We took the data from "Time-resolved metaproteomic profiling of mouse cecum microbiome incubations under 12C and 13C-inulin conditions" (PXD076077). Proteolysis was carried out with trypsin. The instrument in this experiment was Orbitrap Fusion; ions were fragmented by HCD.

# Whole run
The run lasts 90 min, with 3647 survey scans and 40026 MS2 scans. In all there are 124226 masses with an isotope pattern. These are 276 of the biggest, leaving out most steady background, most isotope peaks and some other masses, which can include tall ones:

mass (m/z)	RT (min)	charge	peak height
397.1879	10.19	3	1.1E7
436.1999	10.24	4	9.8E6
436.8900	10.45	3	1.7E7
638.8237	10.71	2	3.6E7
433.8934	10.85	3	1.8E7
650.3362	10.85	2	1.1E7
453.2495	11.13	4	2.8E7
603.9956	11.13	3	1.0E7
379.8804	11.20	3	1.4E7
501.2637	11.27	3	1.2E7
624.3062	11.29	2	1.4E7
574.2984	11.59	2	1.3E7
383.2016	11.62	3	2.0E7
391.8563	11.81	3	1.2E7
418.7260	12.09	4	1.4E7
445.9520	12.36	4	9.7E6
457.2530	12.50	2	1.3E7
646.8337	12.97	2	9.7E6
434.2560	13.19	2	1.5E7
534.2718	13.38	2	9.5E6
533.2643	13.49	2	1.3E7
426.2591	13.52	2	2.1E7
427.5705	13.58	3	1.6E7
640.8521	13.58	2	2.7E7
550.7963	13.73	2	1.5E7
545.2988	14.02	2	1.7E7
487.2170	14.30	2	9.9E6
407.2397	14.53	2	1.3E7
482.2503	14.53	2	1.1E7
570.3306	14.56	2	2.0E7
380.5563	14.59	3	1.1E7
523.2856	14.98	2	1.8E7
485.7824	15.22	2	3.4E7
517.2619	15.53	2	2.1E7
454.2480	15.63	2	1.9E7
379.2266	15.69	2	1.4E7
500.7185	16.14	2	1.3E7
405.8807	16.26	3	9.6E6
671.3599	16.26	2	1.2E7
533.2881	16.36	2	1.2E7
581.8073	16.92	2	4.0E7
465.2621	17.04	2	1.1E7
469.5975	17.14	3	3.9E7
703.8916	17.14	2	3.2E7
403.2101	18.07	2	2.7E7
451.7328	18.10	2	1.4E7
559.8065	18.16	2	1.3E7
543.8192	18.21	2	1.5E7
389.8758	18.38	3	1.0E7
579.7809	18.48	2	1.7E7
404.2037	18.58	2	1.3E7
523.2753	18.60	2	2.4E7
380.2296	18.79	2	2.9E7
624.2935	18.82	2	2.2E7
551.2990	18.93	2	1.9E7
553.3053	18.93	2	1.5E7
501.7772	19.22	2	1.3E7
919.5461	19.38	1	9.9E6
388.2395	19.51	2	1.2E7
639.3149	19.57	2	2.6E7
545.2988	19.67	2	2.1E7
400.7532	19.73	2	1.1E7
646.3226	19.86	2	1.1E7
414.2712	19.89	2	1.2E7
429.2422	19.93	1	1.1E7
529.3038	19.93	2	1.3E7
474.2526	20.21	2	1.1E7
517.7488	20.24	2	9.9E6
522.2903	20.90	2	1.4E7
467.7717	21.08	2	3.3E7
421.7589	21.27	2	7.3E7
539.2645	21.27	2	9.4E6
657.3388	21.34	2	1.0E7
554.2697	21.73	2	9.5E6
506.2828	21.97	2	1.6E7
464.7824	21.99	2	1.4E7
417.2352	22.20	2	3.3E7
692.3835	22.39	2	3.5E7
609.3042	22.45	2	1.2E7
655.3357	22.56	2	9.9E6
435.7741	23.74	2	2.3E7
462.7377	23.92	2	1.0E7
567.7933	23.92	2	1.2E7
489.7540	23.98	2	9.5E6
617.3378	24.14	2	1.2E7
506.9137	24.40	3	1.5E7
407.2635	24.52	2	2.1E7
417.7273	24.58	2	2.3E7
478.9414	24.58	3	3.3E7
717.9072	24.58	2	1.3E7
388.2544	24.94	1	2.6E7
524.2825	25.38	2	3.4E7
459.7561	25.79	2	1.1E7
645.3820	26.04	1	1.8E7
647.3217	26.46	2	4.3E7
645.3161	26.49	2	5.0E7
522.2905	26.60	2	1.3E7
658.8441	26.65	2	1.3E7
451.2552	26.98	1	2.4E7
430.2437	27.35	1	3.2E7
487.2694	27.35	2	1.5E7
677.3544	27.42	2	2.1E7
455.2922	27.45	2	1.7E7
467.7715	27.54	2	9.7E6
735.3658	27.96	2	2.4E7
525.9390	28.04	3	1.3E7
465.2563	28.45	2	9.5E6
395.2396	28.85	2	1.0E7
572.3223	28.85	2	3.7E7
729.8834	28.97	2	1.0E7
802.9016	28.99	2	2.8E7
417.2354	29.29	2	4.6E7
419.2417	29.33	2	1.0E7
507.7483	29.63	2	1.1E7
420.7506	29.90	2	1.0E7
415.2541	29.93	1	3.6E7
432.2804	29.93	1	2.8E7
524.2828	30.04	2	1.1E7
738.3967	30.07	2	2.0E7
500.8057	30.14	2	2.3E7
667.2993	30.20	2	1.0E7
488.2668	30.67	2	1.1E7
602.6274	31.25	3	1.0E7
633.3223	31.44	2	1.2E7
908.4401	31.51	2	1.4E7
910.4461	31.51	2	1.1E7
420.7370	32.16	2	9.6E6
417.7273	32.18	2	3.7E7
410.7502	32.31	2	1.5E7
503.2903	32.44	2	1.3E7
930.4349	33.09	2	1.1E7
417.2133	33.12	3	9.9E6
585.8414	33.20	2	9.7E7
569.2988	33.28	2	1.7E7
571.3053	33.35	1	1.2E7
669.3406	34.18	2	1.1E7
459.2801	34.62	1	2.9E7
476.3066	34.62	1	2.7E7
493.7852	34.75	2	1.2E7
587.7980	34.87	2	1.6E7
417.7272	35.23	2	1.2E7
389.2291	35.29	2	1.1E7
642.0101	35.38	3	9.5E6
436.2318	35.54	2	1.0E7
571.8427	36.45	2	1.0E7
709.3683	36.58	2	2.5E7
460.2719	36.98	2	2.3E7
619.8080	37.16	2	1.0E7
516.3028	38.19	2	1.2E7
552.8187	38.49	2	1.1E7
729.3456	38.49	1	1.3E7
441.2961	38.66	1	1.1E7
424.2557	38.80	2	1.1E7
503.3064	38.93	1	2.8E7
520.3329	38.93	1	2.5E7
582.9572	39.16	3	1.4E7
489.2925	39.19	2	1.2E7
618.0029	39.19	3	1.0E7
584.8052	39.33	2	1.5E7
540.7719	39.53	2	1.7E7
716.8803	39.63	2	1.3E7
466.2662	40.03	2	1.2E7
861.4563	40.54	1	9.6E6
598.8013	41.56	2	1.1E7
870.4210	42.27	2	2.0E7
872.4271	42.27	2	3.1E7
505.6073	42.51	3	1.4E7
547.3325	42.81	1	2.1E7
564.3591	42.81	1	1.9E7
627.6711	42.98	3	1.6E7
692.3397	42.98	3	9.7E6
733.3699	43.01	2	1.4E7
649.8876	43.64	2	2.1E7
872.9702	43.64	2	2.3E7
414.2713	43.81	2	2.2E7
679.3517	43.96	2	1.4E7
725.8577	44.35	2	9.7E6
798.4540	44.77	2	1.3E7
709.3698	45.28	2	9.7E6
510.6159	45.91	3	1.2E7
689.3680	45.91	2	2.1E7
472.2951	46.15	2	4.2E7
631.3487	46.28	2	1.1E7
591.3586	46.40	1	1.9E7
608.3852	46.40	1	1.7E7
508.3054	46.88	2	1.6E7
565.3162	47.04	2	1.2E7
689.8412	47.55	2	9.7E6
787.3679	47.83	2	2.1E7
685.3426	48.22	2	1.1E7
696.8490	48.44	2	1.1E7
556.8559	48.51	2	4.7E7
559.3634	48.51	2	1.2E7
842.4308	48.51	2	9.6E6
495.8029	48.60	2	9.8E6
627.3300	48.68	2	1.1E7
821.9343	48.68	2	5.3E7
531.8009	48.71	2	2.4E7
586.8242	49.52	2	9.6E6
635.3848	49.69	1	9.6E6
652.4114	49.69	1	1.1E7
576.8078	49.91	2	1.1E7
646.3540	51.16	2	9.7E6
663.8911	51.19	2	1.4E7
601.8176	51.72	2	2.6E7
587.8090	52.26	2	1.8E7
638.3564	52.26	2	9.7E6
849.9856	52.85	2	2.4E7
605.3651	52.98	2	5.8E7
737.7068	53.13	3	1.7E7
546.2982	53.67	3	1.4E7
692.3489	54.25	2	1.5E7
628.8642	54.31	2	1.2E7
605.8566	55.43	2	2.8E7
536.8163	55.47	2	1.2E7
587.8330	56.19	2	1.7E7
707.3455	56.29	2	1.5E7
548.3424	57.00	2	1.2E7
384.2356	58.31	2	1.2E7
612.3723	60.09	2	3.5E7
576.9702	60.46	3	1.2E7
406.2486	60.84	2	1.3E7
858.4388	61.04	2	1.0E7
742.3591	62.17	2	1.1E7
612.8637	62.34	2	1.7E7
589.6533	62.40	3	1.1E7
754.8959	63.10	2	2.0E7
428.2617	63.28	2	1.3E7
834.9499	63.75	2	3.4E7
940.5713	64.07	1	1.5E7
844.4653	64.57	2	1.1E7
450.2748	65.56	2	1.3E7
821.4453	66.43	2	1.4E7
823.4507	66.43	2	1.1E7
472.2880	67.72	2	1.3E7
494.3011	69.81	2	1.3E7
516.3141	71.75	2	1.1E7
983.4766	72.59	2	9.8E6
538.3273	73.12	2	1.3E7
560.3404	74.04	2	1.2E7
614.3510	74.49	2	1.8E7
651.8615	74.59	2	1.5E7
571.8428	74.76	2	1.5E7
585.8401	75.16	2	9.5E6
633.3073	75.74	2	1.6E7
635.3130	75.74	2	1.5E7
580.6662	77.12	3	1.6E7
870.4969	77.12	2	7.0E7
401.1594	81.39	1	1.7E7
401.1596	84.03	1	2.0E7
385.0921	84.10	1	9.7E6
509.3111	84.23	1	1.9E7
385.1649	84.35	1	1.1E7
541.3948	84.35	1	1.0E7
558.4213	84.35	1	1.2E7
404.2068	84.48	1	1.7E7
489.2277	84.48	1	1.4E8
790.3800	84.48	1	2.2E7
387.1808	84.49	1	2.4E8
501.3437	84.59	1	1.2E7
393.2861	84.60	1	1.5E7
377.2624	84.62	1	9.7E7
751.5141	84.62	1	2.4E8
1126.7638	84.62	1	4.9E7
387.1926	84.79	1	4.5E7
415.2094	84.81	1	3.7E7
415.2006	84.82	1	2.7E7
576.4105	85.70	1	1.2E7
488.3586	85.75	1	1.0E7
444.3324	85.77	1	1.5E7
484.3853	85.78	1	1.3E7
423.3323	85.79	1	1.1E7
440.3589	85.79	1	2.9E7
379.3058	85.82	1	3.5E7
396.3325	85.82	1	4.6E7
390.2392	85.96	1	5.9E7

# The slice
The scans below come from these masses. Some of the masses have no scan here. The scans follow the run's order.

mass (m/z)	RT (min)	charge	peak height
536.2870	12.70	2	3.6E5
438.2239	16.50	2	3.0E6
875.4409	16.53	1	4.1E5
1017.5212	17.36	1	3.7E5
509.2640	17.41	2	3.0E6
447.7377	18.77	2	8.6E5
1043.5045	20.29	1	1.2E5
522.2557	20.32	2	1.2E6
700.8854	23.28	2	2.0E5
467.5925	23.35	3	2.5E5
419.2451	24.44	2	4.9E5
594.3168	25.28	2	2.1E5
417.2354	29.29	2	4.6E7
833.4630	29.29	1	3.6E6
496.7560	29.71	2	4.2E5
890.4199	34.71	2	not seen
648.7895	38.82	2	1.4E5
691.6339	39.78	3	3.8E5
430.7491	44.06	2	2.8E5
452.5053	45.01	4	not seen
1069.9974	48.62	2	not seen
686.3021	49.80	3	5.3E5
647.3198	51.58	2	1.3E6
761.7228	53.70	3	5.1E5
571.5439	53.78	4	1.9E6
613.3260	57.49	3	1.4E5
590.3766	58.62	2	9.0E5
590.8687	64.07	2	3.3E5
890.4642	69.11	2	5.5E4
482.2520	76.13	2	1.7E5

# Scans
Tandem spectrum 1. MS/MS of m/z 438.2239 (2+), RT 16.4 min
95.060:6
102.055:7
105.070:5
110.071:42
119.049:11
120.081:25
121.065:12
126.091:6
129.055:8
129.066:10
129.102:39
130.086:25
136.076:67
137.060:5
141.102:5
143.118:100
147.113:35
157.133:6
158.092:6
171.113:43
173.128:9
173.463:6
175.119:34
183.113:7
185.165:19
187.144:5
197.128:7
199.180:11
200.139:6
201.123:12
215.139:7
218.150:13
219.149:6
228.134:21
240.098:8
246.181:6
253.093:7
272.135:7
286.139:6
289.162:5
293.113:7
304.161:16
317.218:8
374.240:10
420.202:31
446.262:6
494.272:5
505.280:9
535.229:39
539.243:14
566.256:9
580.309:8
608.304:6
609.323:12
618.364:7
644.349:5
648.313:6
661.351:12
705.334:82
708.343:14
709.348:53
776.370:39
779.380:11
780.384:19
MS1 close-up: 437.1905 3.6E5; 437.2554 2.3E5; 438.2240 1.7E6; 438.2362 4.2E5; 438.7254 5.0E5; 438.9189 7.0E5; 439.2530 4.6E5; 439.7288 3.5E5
Possible identities:
1. VAGIDMNR | secure, 99%
Ion assignments: [(143.12, "a2"), (158.09, "y1-NH3"), (171.11, "b2"), (175.12, "y1"), (200.14, "a3"), (228.13, "b3"), (272.14, "y2-NH3"), (286.14, "int. GID"), (289.16, "y2"), (420.20, "y3"), (535.23, "y4"), (648.31, "y5"), (705.33, "y6"), (776.37, "y7")]

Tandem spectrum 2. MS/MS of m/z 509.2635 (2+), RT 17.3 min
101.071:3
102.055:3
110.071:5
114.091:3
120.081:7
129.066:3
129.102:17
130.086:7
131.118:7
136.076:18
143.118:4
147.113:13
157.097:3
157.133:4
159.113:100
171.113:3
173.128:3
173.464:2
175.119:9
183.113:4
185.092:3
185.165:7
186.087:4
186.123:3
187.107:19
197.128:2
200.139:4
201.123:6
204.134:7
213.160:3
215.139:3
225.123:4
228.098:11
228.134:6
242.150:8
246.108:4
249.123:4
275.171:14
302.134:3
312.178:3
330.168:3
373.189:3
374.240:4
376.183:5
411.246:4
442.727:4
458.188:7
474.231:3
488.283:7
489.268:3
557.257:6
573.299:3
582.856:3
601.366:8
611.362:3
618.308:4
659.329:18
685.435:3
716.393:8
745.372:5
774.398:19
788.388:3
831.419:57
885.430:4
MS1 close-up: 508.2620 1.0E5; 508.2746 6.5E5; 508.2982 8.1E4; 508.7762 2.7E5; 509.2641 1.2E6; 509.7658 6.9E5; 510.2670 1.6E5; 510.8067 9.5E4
Possible identities:
1. SVDDINVAGK | secure, 99%
Ion assignments: [(101.07, "int. AG-CO"), (129.07, "int. AG"), (129.10, "y1-H2O"), (130.09, "y1-NH3"), (143.12, "int. VA-CO"), (147.11, "y1"), (159.11, "a2"), (171.11, "int. VA"), (186.12, "y2-H2O"), (187.11, "b2"), (200.14, "int. IN-CO"), (204.13, "y2"), (228.13, "int. IN"), (275.17, "y3"), (302.13, "b3"), (374.24, "y4"), (458.19, "int. DDIN"), (488.28, "y5"), (601.37, "y6"), (716.39, "y7"), (831.42, "y8")]

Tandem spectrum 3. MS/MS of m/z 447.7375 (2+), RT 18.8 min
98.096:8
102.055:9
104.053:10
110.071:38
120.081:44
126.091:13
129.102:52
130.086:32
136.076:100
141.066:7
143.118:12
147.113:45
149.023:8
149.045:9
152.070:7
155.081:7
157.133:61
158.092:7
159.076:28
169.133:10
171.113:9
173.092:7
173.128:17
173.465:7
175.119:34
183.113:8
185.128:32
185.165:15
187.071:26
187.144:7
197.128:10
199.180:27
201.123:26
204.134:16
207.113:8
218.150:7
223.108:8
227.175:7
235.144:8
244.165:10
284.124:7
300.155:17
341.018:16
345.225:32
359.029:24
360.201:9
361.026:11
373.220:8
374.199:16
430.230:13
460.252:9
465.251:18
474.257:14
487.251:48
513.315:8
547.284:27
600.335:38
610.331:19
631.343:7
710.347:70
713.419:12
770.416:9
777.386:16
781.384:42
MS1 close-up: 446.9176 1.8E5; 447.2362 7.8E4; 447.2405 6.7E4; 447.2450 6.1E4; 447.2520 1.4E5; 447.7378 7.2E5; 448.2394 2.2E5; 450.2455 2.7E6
Possible identities:
1. IAYSDGLR | secure, 99%
Ion assignments: [(136.08, "Y immonium"), (157.13, "a2"), (158.09, "y1-NH3"), (175.12, "y1"), (185.13, "b2"), (345.23, "y3"), (460.25, "y4"), (547.28, "y5"), (710.35, "y6"), (781.38, "y7")]

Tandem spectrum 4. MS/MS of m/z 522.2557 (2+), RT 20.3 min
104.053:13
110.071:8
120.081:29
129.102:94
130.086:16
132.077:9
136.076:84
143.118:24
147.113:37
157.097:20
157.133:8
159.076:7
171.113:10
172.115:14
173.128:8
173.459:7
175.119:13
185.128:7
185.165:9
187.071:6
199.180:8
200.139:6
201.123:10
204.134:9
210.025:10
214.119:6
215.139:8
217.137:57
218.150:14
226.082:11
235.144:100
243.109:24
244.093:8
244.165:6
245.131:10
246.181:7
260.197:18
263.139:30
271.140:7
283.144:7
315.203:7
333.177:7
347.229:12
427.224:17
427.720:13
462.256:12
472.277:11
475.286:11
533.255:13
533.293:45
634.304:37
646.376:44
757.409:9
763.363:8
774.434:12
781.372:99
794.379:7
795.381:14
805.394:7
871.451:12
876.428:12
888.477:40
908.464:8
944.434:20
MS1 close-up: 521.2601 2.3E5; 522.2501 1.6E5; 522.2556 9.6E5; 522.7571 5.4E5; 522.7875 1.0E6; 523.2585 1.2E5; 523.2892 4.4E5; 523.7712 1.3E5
Possible identities:
1. VYFTAEDAK | secure, 99%
Ion assignments: [(120.08, "F immonium"), (129.10, "y1-H2O"), (130.09, "y1-NH3"), (136.08, "Y immonium"), (147.11, "y1"), (159.08, "int. DA-CO"), (187.07, "int. DA"), (200.14, "y2-H2O"), (201.12, "y2-NH3"), (218.15, "y2"), (235.14, "a2"), (245.13, "b2-H2O"), (263.14, "b2"), (333.18, "y3"), (533.26, "y5"), (634.30, "y6"), (763.36, "y7-H2O"), (781.37, "y7"), (944.43, "y8")]
Probably mixed in: GVNQLADTVK, charge 2, m/z 522.79; its peaks: b2 157.10, y2 246.18, b3 271.14, y3 347.23, y4 462.26, y5 533.29, y6 646.38, y7 774.43, y8 888.48

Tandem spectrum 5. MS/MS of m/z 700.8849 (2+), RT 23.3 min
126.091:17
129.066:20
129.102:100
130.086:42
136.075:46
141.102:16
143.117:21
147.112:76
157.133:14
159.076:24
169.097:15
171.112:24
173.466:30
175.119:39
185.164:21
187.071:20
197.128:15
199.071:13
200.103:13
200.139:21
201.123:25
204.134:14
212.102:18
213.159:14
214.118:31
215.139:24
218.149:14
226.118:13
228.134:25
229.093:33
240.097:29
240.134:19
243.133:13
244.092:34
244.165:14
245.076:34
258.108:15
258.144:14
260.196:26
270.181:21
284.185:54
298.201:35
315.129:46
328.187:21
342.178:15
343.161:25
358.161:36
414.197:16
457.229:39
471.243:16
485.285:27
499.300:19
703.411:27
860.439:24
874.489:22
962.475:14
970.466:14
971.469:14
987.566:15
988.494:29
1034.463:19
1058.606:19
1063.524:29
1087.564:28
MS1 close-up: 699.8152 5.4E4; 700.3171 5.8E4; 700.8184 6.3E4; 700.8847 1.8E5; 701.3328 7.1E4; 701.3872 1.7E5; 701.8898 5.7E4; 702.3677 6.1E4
Possible identities:
1. VNEALEKDEIIK | probable, 85%
2. something unlisted | outside chance, 15%
Ion assignments: [(129.10, "y1-H2O"), (130.09, "y1-NH3"), (147.11, "y1"), (214.12, "b2"), (260.20, "y2"), (343.16, "b3"), (414.20, "b4"), (485.29, "y8-H2O++"), (874.49, "y7"), (987.57, "y8"), (1058.61, "y9")]

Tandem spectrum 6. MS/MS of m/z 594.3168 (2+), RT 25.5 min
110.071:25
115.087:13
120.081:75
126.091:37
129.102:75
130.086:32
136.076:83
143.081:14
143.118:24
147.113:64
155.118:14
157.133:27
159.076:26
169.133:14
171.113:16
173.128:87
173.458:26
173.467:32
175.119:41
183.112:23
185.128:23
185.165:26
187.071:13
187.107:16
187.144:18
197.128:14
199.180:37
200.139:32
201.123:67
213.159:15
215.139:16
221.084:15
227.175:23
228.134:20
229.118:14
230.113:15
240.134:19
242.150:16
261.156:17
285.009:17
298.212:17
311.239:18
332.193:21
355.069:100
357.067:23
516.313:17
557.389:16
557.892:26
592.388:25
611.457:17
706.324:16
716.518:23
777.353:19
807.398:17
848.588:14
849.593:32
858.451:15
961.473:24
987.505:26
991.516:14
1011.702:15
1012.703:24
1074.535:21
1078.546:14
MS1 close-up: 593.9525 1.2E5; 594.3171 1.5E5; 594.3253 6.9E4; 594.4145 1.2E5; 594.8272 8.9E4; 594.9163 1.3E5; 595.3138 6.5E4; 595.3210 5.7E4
Possible identities:
1. LSGEDAVAIANK | secure, 99%
Ion assignments: [(129.10, "y1-H2O"), (130.09, "y1-NH3"), (147.11, "y1"), (173.13, "a2"), (183.11, "b2-H2O"), (201.12, "b2"), (240.13, "b3-H2O"), (242.15, "int. AVA"), (261.16, "y2"), (332.19, "y3"), (516.31, "y5"), (987.51, "y10"), (1074.54, "y11")]

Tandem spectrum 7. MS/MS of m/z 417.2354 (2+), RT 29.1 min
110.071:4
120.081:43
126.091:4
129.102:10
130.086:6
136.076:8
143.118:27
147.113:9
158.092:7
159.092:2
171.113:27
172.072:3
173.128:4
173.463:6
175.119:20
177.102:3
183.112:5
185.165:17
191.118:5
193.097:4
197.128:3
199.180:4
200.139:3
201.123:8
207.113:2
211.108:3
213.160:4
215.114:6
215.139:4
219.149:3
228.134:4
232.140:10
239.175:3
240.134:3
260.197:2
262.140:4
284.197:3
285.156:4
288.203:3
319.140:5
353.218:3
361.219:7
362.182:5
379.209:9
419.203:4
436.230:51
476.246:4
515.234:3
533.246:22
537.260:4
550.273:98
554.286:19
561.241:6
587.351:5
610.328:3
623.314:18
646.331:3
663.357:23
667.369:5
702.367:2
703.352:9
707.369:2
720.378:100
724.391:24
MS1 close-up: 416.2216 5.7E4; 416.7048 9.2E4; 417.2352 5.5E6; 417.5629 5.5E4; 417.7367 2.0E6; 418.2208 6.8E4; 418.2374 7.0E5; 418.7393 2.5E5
Possible identities:
1. IGINGFGR | secure, 98%
Ion assignments: [(120.08, "F immonium"), (143.12, "a2"), (158.09, "y1-NH3"), (171.11, "b2"), (172.07, "int. NG"), (175.12, "y1"), (200.14, "int. IN-CO"), (215.11, "y2-NH3"), (228.13, "int. IN"), (232.14, "y2"), (284.20, "b3"), (285.16, "int. GIN"), (319.14, "int. NGF"), (362.18, "y3-NH3"), (379.21, "y3"), (419.20, "y4-NH3"), (436.23, "y4"), (533.25, "y5-NH3"), (550.27, "y5"), (646.33, "y6-NH3"), (663.36, "y6"), (703.35, "y7-NH3"), (720.38, "y7")]

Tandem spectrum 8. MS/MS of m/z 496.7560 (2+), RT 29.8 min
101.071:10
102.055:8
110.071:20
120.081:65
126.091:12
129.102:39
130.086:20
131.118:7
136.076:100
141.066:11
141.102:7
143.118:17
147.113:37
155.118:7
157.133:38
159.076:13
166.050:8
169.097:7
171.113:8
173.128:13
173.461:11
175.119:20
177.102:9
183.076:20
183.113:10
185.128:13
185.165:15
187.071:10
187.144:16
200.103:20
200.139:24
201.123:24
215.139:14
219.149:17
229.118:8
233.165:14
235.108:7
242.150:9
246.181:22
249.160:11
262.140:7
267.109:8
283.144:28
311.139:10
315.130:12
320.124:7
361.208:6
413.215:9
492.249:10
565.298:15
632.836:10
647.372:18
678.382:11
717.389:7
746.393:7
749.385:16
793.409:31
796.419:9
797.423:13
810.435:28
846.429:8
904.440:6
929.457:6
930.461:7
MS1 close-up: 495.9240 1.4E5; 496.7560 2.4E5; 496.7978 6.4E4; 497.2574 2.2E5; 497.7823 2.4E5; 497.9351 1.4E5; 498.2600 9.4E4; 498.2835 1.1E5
Possible identities:
1. AQDLGFDVK | secure, 99%
Ion assignments: [(101.07, "Q immonium"), (120.08, "F immonium"), (129.10, "y1-H2O"), (130.09, "y1-NH3"), (147.11, "y1"), (183.08, "b2-NH3"), (200.10, "b2"), (246.18, "y2"), (315.13, "b3"), (320.12, "int. GFD"), (361.21, "y3"), (565.30, "y5"), (678.38, "y6"), (793.41, "y7"), (904.44, "y8-NH3")]

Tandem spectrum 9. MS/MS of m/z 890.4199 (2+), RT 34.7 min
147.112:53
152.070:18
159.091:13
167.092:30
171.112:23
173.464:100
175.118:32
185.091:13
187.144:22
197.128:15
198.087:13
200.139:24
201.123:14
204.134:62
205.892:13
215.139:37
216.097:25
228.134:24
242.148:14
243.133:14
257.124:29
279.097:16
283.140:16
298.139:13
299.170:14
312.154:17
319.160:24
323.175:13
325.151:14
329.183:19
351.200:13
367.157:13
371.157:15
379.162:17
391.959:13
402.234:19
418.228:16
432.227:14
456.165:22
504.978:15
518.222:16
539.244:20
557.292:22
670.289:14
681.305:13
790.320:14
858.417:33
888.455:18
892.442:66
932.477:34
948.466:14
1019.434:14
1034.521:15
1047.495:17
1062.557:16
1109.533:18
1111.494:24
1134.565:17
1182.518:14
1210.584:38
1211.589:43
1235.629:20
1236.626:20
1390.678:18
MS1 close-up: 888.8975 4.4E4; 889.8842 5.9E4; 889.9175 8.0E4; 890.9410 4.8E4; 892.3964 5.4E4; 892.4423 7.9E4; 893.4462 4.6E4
Possible identities: no peptide assigned

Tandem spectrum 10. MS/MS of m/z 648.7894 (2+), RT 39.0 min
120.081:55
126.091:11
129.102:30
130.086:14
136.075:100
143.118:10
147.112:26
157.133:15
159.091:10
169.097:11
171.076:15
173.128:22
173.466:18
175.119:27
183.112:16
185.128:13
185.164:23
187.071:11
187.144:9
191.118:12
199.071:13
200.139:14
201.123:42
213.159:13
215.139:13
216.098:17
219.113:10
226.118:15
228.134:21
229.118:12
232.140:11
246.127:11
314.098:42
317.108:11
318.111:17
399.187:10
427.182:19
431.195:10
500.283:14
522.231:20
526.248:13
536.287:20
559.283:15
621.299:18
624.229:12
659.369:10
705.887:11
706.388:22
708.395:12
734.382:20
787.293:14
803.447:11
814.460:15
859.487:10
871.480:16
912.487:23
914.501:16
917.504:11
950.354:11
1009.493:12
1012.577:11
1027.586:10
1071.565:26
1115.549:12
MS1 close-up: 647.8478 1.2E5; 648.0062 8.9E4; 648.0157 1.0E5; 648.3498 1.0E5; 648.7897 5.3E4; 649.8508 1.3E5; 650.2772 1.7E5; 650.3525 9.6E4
Possible identities:
1. DINC[+57.0215]M[+15.9949]FPIDR | probable, 90%
Ion assignments: [(120.08, "F immonium"), (175.12, "y1"), (201.12, "a2"), (229.12, "b2"), (500.28, "y4")]

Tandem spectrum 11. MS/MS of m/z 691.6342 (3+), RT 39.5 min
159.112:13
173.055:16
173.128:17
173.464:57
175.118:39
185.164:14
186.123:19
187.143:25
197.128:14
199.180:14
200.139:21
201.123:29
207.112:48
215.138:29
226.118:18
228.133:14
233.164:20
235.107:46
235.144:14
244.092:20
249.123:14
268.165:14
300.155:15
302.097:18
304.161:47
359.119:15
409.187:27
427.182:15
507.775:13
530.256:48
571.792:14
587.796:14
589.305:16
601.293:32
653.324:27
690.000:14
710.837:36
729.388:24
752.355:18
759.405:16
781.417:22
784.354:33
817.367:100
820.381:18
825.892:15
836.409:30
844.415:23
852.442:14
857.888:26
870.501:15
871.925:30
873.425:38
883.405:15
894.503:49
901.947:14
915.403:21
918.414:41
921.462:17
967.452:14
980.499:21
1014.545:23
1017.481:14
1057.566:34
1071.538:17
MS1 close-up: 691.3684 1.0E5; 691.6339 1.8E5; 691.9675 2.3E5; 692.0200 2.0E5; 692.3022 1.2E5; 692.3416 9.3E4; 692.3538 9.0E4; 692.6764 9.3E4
Possible identities:
1. GDADFM[+15.9949]DYANIDKAPEER | secure, 99%
Ion assignments: [(173.06, "b2"), (175.12, "y1"), (244.09, "b3"), (302.10, "int. DAD"), (304.16, "y2"), (359.12, "b4"), (427.18, "int. APEE"), (530.26, "y4"), (571.79, "y10++"), (601.29, "y5"), (653.32, "y11++"), (710.84, "y12++"), (729.39, "y6"), (752.36, "y13-CH4SO++"), (784.35, "y13++"), (825.89, "y14-CH4SO++"), (844.42, "y7"), (857.89, "y14++"), (883.41, "y15-CH4SO++"), (915.40, "y15++"), (1071.54, "y9")]
Probably mixed in: KENQLPAIYVTPEATDER, charge 3, m/z 692.02; its peaks: b7 781.42, y7 817.37, b8 894.50, y8 918.41, y9 1017.48, b9 1057.57

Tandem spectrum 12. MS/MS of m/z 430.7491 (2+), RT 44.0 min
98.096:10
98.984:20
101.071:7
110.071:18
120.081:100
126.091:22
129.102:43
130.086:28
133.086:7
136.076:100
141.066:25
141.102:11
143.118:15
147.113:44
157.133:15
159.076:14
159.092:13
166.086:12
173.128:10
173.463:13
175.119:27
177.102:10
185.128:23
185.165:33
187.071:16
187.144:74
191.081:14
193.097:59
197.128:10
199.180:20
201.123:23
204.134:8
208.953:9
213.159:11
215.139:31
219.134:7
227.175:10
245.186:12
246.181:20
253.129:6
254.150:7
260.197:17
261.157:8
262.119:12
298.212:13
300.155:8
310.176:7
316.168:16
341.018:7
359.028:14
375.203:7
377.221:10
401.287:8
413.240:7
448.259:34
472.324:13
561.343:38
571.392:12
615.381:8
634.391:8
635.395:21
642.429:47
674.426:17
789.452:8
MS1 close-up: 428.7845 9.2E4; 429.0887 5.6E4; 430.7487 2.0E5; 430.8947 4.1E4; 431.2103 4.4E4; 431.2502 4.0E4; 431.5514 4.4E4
Possible identities:
1. ADILAMVK | secure, 99%
Ion assignments: [(129.10, "y1-H2O"), (130.09, "y1-NH3"), (147.11, "y1"), (159.08, "a2"), (187.07, "b2"), (246.18, "y2"), (300.16, "b3"), (377.22, "y3"), (413.24, "b4"), (448.26, "y4"), (561.34, "y5"), (674.43, "y6"), (789.45, "y7")]

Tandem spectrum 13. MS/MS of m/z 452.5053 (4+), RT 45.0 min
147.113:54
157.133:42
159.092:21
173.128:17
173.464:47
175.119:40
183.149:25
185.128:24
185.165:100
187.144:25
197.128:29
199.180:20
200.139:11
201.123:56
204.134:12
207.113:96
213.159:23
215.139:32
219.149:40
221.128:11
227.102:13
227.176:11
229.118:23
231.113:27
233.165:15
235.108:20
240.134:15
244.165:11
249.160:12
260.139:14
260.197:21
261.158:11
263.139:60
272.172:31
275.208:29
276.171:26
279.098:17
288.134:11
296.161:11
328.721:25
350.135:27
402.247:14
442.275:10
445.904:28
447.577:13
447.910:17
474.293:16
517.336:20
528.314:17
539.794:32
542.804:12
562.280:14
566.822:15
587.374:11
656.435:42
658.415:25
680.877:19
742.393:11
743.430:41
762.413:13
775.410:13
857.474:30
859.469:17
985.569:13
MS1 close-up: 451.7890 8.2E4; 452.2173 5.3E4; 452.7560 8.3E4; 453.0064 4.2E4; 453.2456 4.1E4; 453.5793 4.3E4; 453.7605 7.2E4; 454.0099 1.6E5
Possible identities:
1. VIAYDIFKNPELEKK | secure, 99%
Ion assignments: [(147.11, "y1"), (185.17, "a2"), (213.16, "b2"), (275.21, "y2"), (350.14, "int. AYD"), (517.34, "y4"), (566.82, "y9++"), (680.88, "y11++"), (743.43, "y6"), (762.41, "y12++"), (857.47, "y7"), (985.57, "y8")]

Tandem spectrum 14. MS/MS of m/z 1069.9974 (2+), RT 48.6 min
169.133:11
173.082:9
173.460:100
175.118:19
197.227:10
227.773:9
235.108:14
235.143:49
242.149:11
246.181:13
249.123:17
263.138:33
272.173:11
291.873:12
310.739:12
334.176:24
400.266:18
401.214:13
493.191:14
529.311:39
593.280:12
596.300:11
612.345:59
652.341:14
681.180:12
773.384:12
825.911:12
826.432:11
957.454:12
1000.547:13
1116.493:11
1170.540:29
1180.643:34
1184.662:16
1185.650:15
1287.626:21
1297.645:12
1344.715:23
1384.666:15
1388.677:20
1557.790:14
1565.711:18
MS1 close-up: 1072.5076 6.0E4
Possible identities:
1. FTEDVYTIVDNDDPDKPR | probable, 90%
Ion assignments: [(175.12, "y1"), (249.12, "b2"), (272.17, "y2"), (400.27, "y3"), (493.19, "b4"), (612.35, "y5"), (1170.54, "y10"), (1384.67, "y12")]

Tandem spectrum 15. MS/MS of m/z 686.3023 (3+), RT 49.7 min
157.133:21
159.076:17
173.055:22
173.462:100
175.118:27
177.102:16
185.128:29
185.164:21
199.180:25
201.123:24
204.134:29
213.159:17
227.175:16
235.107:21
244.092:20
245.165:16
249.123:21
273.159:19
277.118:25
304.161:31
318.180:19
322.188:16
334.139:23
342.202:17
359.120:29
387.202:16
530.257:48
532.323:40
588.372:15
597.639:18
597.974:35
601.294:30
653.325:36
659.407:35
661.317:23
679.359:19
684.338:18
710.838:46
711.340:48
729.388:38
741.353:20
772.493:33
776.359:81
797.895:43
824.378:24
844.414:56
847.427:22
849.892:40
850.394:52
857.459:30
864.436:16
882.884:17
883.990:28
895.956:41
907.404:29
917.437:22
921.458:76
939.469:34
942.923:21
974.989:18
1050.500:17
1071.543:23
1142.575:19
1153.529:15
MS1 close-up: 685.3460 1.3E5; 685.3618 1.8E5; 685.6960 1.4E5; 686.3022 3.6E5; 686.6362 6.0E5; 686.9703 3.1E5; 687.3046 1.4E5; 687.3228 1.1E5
Compared with scan 11, the neutral mass is about 16.00 Da lighter. Shared peaks include scan 11's y2, y4, y5, y6, y7, y9, y11++ and y12++. Shifted by that mass, divided by the ion's charge: scan 11's y13++ to 776.36, y14++ to 849.89, y15++ to 907.40.
Possible identities:
1. GDADFMDYANIDKAPEER | secure, 99%
Ion assignments: [(173.06, "b2"), (175.12, "y1"), (244.09, "b3"), (304.16, "y2"), (334.14, "int. ADF"), (359.12, "b4"), (530.26, "y4"), (601.29, "y5"), (653.33, "y11++"), (710.84, "y12++"), (711.34, "y12++ M+1"), (729.39, "y6"), (776.36, "y13++"), (844.41, "y7"), (849.89, "y14++"), (850.39, "y14++ M+1"), (907.40, "y15++"), (942.92, "y16++"), (1071.54, "y9"), (1142.58, "y10")]

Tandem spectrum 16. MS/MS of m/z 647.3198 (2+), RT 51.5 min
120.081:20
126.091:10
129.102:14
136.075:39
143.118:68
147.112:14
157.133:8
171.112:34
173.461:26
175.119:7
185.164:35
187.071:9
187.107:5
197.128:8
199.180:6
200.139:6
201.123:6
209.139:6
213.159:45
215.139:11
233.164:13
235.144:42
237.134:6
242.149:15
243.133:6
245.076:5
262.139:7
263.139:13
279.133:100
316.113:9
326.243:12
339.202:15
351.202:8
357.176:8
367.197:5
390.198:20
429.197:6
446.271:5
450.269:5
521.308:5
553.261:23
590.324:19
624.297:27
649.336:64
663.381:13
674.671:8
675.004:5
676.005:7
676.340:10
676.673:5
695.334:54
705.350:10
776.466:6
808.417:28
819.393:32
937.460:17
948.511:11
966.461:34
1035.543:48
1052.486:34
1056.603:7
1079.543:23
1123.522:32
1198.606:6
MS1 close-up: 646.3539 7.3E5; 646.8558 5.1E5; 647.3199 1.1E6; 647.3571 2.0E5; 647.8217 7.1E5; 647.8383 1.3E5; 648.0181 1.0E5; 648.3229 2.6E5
Possible identities:
1. GLADELAAYGADK | secure, 99%
Ion assignments: [(129.10, "y1-H2O"), (136.08, "Y immonium"), (143.12, "a2"), (147.11, "y1"), (171.11, "b2"), (242.15, "b3"), (262.14, "y2"), (316.11, "int. ADE"), (357.18, "b4"), (390.20, "y4"), (429.20, "int. LADE"), (553.26, "y5"), (624.30, "y6"), (695.33, "y7"), (808.42, "y8"), (937.46, "y9"), (1052.49, "y10"), (1123.52, "y11")]

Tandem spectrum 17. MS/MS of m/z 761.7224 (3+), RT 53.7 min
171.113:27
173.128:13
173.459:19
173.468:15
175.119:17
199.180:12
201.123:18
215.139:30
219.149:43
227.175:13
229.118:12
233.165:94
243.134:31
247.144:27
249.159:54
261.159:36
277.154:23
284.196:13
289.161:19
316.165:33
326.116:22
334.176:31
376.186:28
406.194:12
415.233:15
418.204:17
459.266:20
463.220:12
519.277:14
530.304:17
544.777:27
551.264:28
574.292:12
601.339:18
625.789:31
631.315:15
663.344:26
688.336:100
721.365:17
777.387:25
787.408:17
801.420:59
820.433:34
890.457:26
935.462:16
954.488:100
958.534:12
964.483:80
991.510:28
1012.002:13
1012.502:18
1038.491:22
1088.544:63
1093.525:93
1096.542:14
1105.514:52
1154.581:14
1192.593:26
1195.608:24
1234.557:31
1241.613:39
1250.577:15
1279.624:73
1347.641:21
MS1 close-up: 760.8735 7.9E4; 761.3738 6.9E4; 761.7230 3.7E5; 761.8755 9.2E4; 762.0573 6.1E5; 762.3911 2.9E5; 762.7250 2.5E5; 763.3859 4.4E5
Possible identities:
1. FLDPPLHEFVPTEEEDIKK | probable, 90%
Ion assignments: [(233.17, "a2"), (261.16, "b2"), (376.19, "b3"), (544.78, "y9++"), (721.37, "int. PPLHEF"), (820.43, "b7"), (954.49, "y16++"), (1012.00, "y17++"), (1012.50, "y17++ M+1"), (1088.54, "y9"), (1096.54, "b9"), (1195.61, "b10")]

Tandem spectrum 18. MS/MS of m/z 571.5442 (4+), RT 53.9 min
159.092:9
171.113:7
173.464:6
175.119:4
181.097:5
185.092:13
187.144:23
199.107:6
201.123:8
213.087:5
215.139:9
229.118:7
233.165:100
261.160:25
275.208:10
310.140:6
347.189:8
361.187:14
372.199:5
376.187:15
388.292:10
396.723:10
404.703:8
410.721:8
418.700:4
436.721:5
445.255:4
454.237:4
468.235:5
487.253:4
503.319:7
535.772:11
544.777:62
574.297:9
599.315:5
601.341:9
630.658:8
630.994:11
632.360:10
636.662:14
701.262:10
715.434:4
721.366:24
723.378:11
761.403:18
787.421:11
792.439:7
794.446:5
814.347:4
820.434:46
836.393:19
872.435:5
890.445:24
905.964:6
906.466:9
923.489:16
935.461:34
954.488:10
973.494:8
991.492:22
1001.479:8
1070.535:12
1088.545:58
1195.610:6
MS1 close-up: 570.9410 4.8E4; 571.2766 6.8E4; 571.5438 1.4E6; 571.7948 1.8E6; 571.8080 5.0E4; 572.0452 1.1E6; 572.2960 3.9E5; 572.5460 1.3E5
The same neutral mass as scan 17, at another charge and at about the same time. The peaks in common include scan 17's b2, b3, b7, b10, y9, y9++ and y16++.
Possible identities:
1. FLDPPLHEFVPTEEEDIKK | secure, 99%
Ion assignments: [(171.11, "int. PT-CO"), (181.10, "int. PT-H2O"), (185.09, "int. DP-CO"), (199.11, "int. PT"), (201.12, "int. LD-CO"), (213.09, "int. DP"), (229.12, "int. LD"), (233.17, "a2"), (261.16, "b2"), (275.21, "y2"), (310.14, "int. DPP"), (372.20, "y6-H2O++"), (376.19, "b3"), (388.29, "y3"), (410.72, "b7++"), (436.72, "y7-H2O++"), (445.26, "int. PPLH"), (503.32, "y4"), (535.77, "y9-H2O++"), (544.78, "y9++"), (574.30, "int. PPLHE"), (632.36, "y5"), (636.66, "y16+++"), (701.26, "int. PTEEED"), (721.37, "int. PPLHEF"), (723.38, "int. PLHEFV"), (761.40, "y6"), (792.44, "a7"), (820.43, "b7"), (872.44, "y7-H2O"), (890.45, "y7"), (905.96, "y15++"), (906.47, "y15++ M+1"), (954.49, "y16++"), (991.49, "y8"), (1070.54, "y9-H2O"), (1088.55, "y9"), (1195.61, "b10")]

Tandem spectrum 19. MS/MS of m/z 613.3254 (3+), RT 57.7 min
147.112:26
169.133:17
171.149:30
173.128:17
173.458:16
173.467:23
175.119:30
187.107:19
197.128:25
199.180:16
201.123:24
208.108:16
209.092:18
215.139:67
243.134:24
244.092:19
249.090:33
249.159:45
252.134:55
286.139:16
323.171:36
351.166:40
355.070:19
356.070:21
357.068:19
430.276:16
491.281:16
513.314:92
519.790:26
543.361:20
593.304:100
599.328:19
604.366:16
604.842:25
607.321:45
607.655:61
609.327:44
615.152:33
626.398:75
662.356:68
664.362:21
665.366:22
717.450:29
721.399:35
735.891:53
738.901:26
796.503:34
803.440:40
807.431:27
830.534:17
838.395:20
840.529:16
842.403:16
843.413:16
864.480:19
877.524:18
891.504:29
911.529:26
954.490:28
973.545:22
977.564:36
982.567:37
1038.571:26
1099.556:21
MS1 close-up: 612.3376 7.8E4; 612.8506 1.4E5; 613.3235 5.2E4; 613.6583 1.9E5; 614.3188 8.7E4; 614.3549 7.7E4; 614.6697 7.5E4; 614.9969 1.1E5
Possible identities:
1. QPAAFN[+0.9840]GIFGIKPTYGR | secure, 99%
Ion assignments: [(175.12, "y1"), (208.11, "b2-H2O"), (209.09, "b2-NH3"), (286.14, "int. N[+0.9840]GI"), (351.17, "b4-NH3"), (519.79, "y9++"), (593.30, "y5"), (604.84, "y11++"), (607.32, "prec-H2O+++"), (607.66, "prec-H2O+++ M+1"), (662.36, "y12++"), (721.40, "y6"), (735.89, "y13++"), (891.50, "y8"), (1038.57, "y9"), (1099.56, "b11-H2O")]

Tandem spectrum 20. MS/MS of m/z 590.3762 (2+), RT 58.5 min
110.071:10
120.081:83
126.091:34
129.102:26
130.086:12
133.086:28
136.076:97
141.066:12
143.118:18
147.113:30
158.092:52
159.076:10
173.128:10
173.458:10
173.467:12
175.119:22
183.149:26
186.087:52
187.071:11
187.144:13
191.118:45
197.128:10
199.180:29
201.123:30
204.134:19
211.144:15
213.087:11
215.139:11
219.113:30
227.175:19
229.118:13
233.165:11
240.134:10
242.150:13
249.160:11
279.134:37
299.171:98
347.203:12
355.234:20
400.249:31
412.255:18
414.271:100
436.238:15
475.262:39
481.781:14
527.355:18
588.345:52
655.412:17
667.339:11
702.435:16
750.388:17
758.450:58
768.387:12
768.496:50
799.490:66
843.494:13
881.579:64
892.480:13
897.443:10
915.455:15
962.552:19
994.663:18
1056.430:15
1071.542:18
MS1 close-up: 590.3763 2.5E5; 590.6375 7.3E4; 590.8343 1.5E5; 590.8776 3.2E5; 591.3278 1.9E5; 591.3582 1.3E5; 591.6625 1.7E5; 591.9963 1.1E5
Possible identities:
1. NAIILQLPIGK | secure, 99%
Ion assignments: [(129.10, "y1-H2O"), (130.09, "y1-NH3"), (147.11, "y1"), (158.09, "a2"), (186.09, "b2"), (204.13, "y2"), (299.17, "b3"), (355.23, "int. ILQ"), (412.26, "b4"), (414.27, "y4"), (527.36, "y5"), (655.41, "y6"), (768.50, "y7"), (881.58, "y8"), (994.66, "y9")]

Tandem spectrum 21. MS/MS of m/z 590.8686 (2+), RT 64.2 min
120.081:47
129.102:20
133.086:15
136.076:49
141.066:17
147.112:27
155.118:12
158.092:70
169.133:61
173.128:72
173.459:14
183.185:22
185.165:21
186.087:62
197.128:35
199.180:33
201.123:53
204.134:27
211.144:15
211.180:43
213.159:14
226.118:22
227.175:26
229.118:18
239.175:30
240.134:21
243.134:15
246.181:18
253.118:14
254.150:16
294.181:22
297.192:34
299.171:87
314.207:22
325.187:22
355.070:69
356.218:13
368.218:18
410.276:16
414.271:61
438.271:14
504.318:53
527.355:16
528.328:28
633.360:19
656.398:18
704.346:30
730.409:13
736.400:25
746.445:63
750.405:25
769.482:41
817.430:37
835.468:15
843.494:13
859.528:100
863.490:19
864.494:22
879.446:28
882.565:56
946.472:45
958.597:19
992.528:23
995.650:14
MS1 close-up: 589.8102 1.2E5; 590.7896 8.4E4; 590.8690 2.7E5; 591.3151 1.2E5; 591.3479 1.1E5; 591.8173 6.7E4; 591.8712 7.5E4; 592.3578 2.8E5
Relative to scan 20, the neutral mass is about 0.98 Da heavier. The peaks in common include scan 20's b2, b3, y1, y2, y4 and y5. Moved by the same mass: that scan's y6 to 656.40, y7 to 769.48, y8 to 882.57, y9 to 995.65.
Possible identities:
1. NAIILQ[+0.9840]LPIGK | secure, 99%
Ion assignments: [(129.10, "y1-H2O"), (147.11, "y1"), (158.09, "a2"), (186.09, "b2"), (204.13, "y2"), (299.17, "b3"), (356.22, "int. ILQ[+0.9840]"), (414.27, "y4"), (527.36, "y5"), (656.40, "y6"), (769.48, "y7"), (882.57, "y8"), (995.65, "y9")]

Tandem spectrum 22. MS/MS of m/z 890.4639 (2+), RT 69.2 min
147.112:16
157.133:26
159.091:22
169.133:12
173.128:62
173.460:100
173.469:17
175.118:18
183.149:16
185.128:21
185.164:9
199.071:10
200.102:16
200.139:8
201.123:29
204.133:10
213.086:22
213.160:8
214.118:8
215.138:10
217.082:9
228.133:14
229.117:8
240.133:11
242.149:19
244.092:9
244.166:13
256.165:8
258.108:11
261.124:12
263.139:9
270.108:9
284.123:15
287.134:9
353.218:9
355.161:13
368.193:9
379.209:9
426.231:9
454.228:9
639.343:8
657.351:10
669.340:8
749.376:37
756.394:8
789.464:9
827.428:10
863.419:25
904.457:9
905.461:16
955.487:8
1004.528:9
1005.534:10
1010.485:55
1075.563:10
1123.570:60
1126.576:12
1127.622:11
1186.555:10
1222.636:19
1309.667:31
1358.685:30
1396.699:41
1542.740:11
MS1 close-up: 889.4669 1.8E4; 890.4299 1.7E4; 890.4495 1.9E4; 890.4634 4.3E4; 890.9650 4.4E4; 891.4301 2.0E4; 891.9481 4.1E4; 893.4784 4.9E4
Possible identities:
1. AIAQSSVIFNPC[+57.0215]LFGR | secure, 99%
Ion assignments: [(157.13, "a2"), (175.12, "y1"), (185.13, "b2"), (256.17, "b3"), (287.13, "int. AQS"), (379.21, "y3"), (454.23, "b5-NH3"), (639.34, "b7-H2O"), (657.35, "b7"), (749.38, "y6"), (863.42, "y7"), (1010.49, "y8"), (1123.57, "y9"), (1222.64, "y10"), (1309.67, "y11"), (1396.70, "y12")]

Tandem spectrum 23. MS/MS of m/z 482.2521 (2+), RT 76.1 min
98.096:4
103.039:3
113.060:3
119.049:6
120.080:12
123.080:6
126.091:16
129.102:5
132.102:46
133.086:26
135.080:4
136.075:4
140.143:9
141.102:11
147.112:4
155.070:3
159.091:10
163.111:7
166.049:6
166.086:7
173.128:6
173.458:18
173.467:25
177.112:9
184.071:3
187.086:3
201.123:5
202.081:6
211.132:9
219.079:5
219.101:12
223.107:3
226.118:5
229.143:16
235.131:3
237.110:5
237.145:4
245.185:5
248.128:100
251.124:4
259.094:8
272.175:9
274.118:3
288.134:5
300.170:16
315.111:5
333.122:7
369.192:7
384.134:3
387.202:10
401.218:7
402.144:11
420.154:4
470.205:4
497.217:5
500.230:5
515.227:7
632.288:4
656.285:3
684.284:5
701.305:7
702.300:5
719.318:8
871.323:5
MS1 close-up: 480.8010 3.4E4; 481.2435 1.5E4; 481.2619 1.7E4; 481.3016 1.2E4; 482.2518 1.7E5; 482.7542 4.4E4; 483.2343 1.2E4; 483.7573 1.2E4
Possible identities:
1. LWSMNSIL | favoured, 75%
2. something unlisted | outside chance, 25%
Ion assignments: [(132.10, "y1"), (159.09, "W immonium"), (245.19, "y2"), (272.18, "a2"), (300.17, "b2"), (315.11, "int. SMN-H2O"), (333.12, "int. SMN"), (369.19, "b3-H2O"), (387.20, "b3"), (420.15, "int. SMNS"), (500.23, "b4-H2O"), (632.29, "b5"), (701.31, "b6-H2O"), (719.32, "b6")]

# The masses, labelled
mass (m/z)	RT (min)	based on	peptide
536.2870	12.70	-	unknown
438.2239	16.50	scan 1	VAGIDMNR
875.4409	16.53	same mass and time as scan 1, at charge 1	VAGIDMNR
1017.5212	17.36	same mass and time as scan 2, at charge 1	SVDDINVAGK
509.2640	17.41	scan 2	SVDDINVAGK
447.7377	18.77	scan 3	IAYSDGLR
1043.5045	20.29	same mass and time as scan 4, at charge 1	VYFTAEDAK
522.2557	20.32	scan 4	VYFTAEDAK
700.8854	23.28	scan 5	VNEALEKDEIIK
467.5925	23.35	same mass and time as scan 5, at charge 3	VNEALEKDEIIK
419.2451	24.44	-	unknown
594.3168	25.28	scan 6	LSGEDAVAIANK
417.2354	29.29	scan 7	IGINGFGR
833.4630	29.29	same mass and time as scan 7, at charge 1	IGINGFGR
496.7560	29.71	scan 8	AQDLGFDVK
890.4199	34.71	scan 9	unknown
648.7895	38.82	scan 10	DINC[+57.0215]M[+15.9949]FPIDR
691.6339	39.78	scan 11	GDADFM[+15.9949]DYANIDKAPEER
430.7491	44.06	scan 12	ADILAMVK
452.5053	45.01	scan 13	VIAYDIFKNPELEKK
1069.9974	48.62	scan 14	FTEDVYTIVDNDDPDKPR
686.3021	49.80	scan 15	GDADFMDYANIDKAPEER
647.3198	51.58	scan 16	GLADELAAYGADK
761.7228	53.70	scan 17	FLDPPLHEFVPTEEEDIKK
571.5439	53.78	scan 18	FLDPPLHEFVPTEEEDIKK
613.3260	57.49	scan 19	QPAAFN[+0.9840]GIFGIKPTYGR
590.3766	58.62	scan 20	NAIILQLPIGK
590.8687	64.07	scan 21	NAIILQ[+0.9840]LPIGK
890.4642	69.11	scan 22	AIAQSSVIFNPC[+57.0215]LFGR
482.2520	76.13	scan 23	LWSMNSIL (uncertain)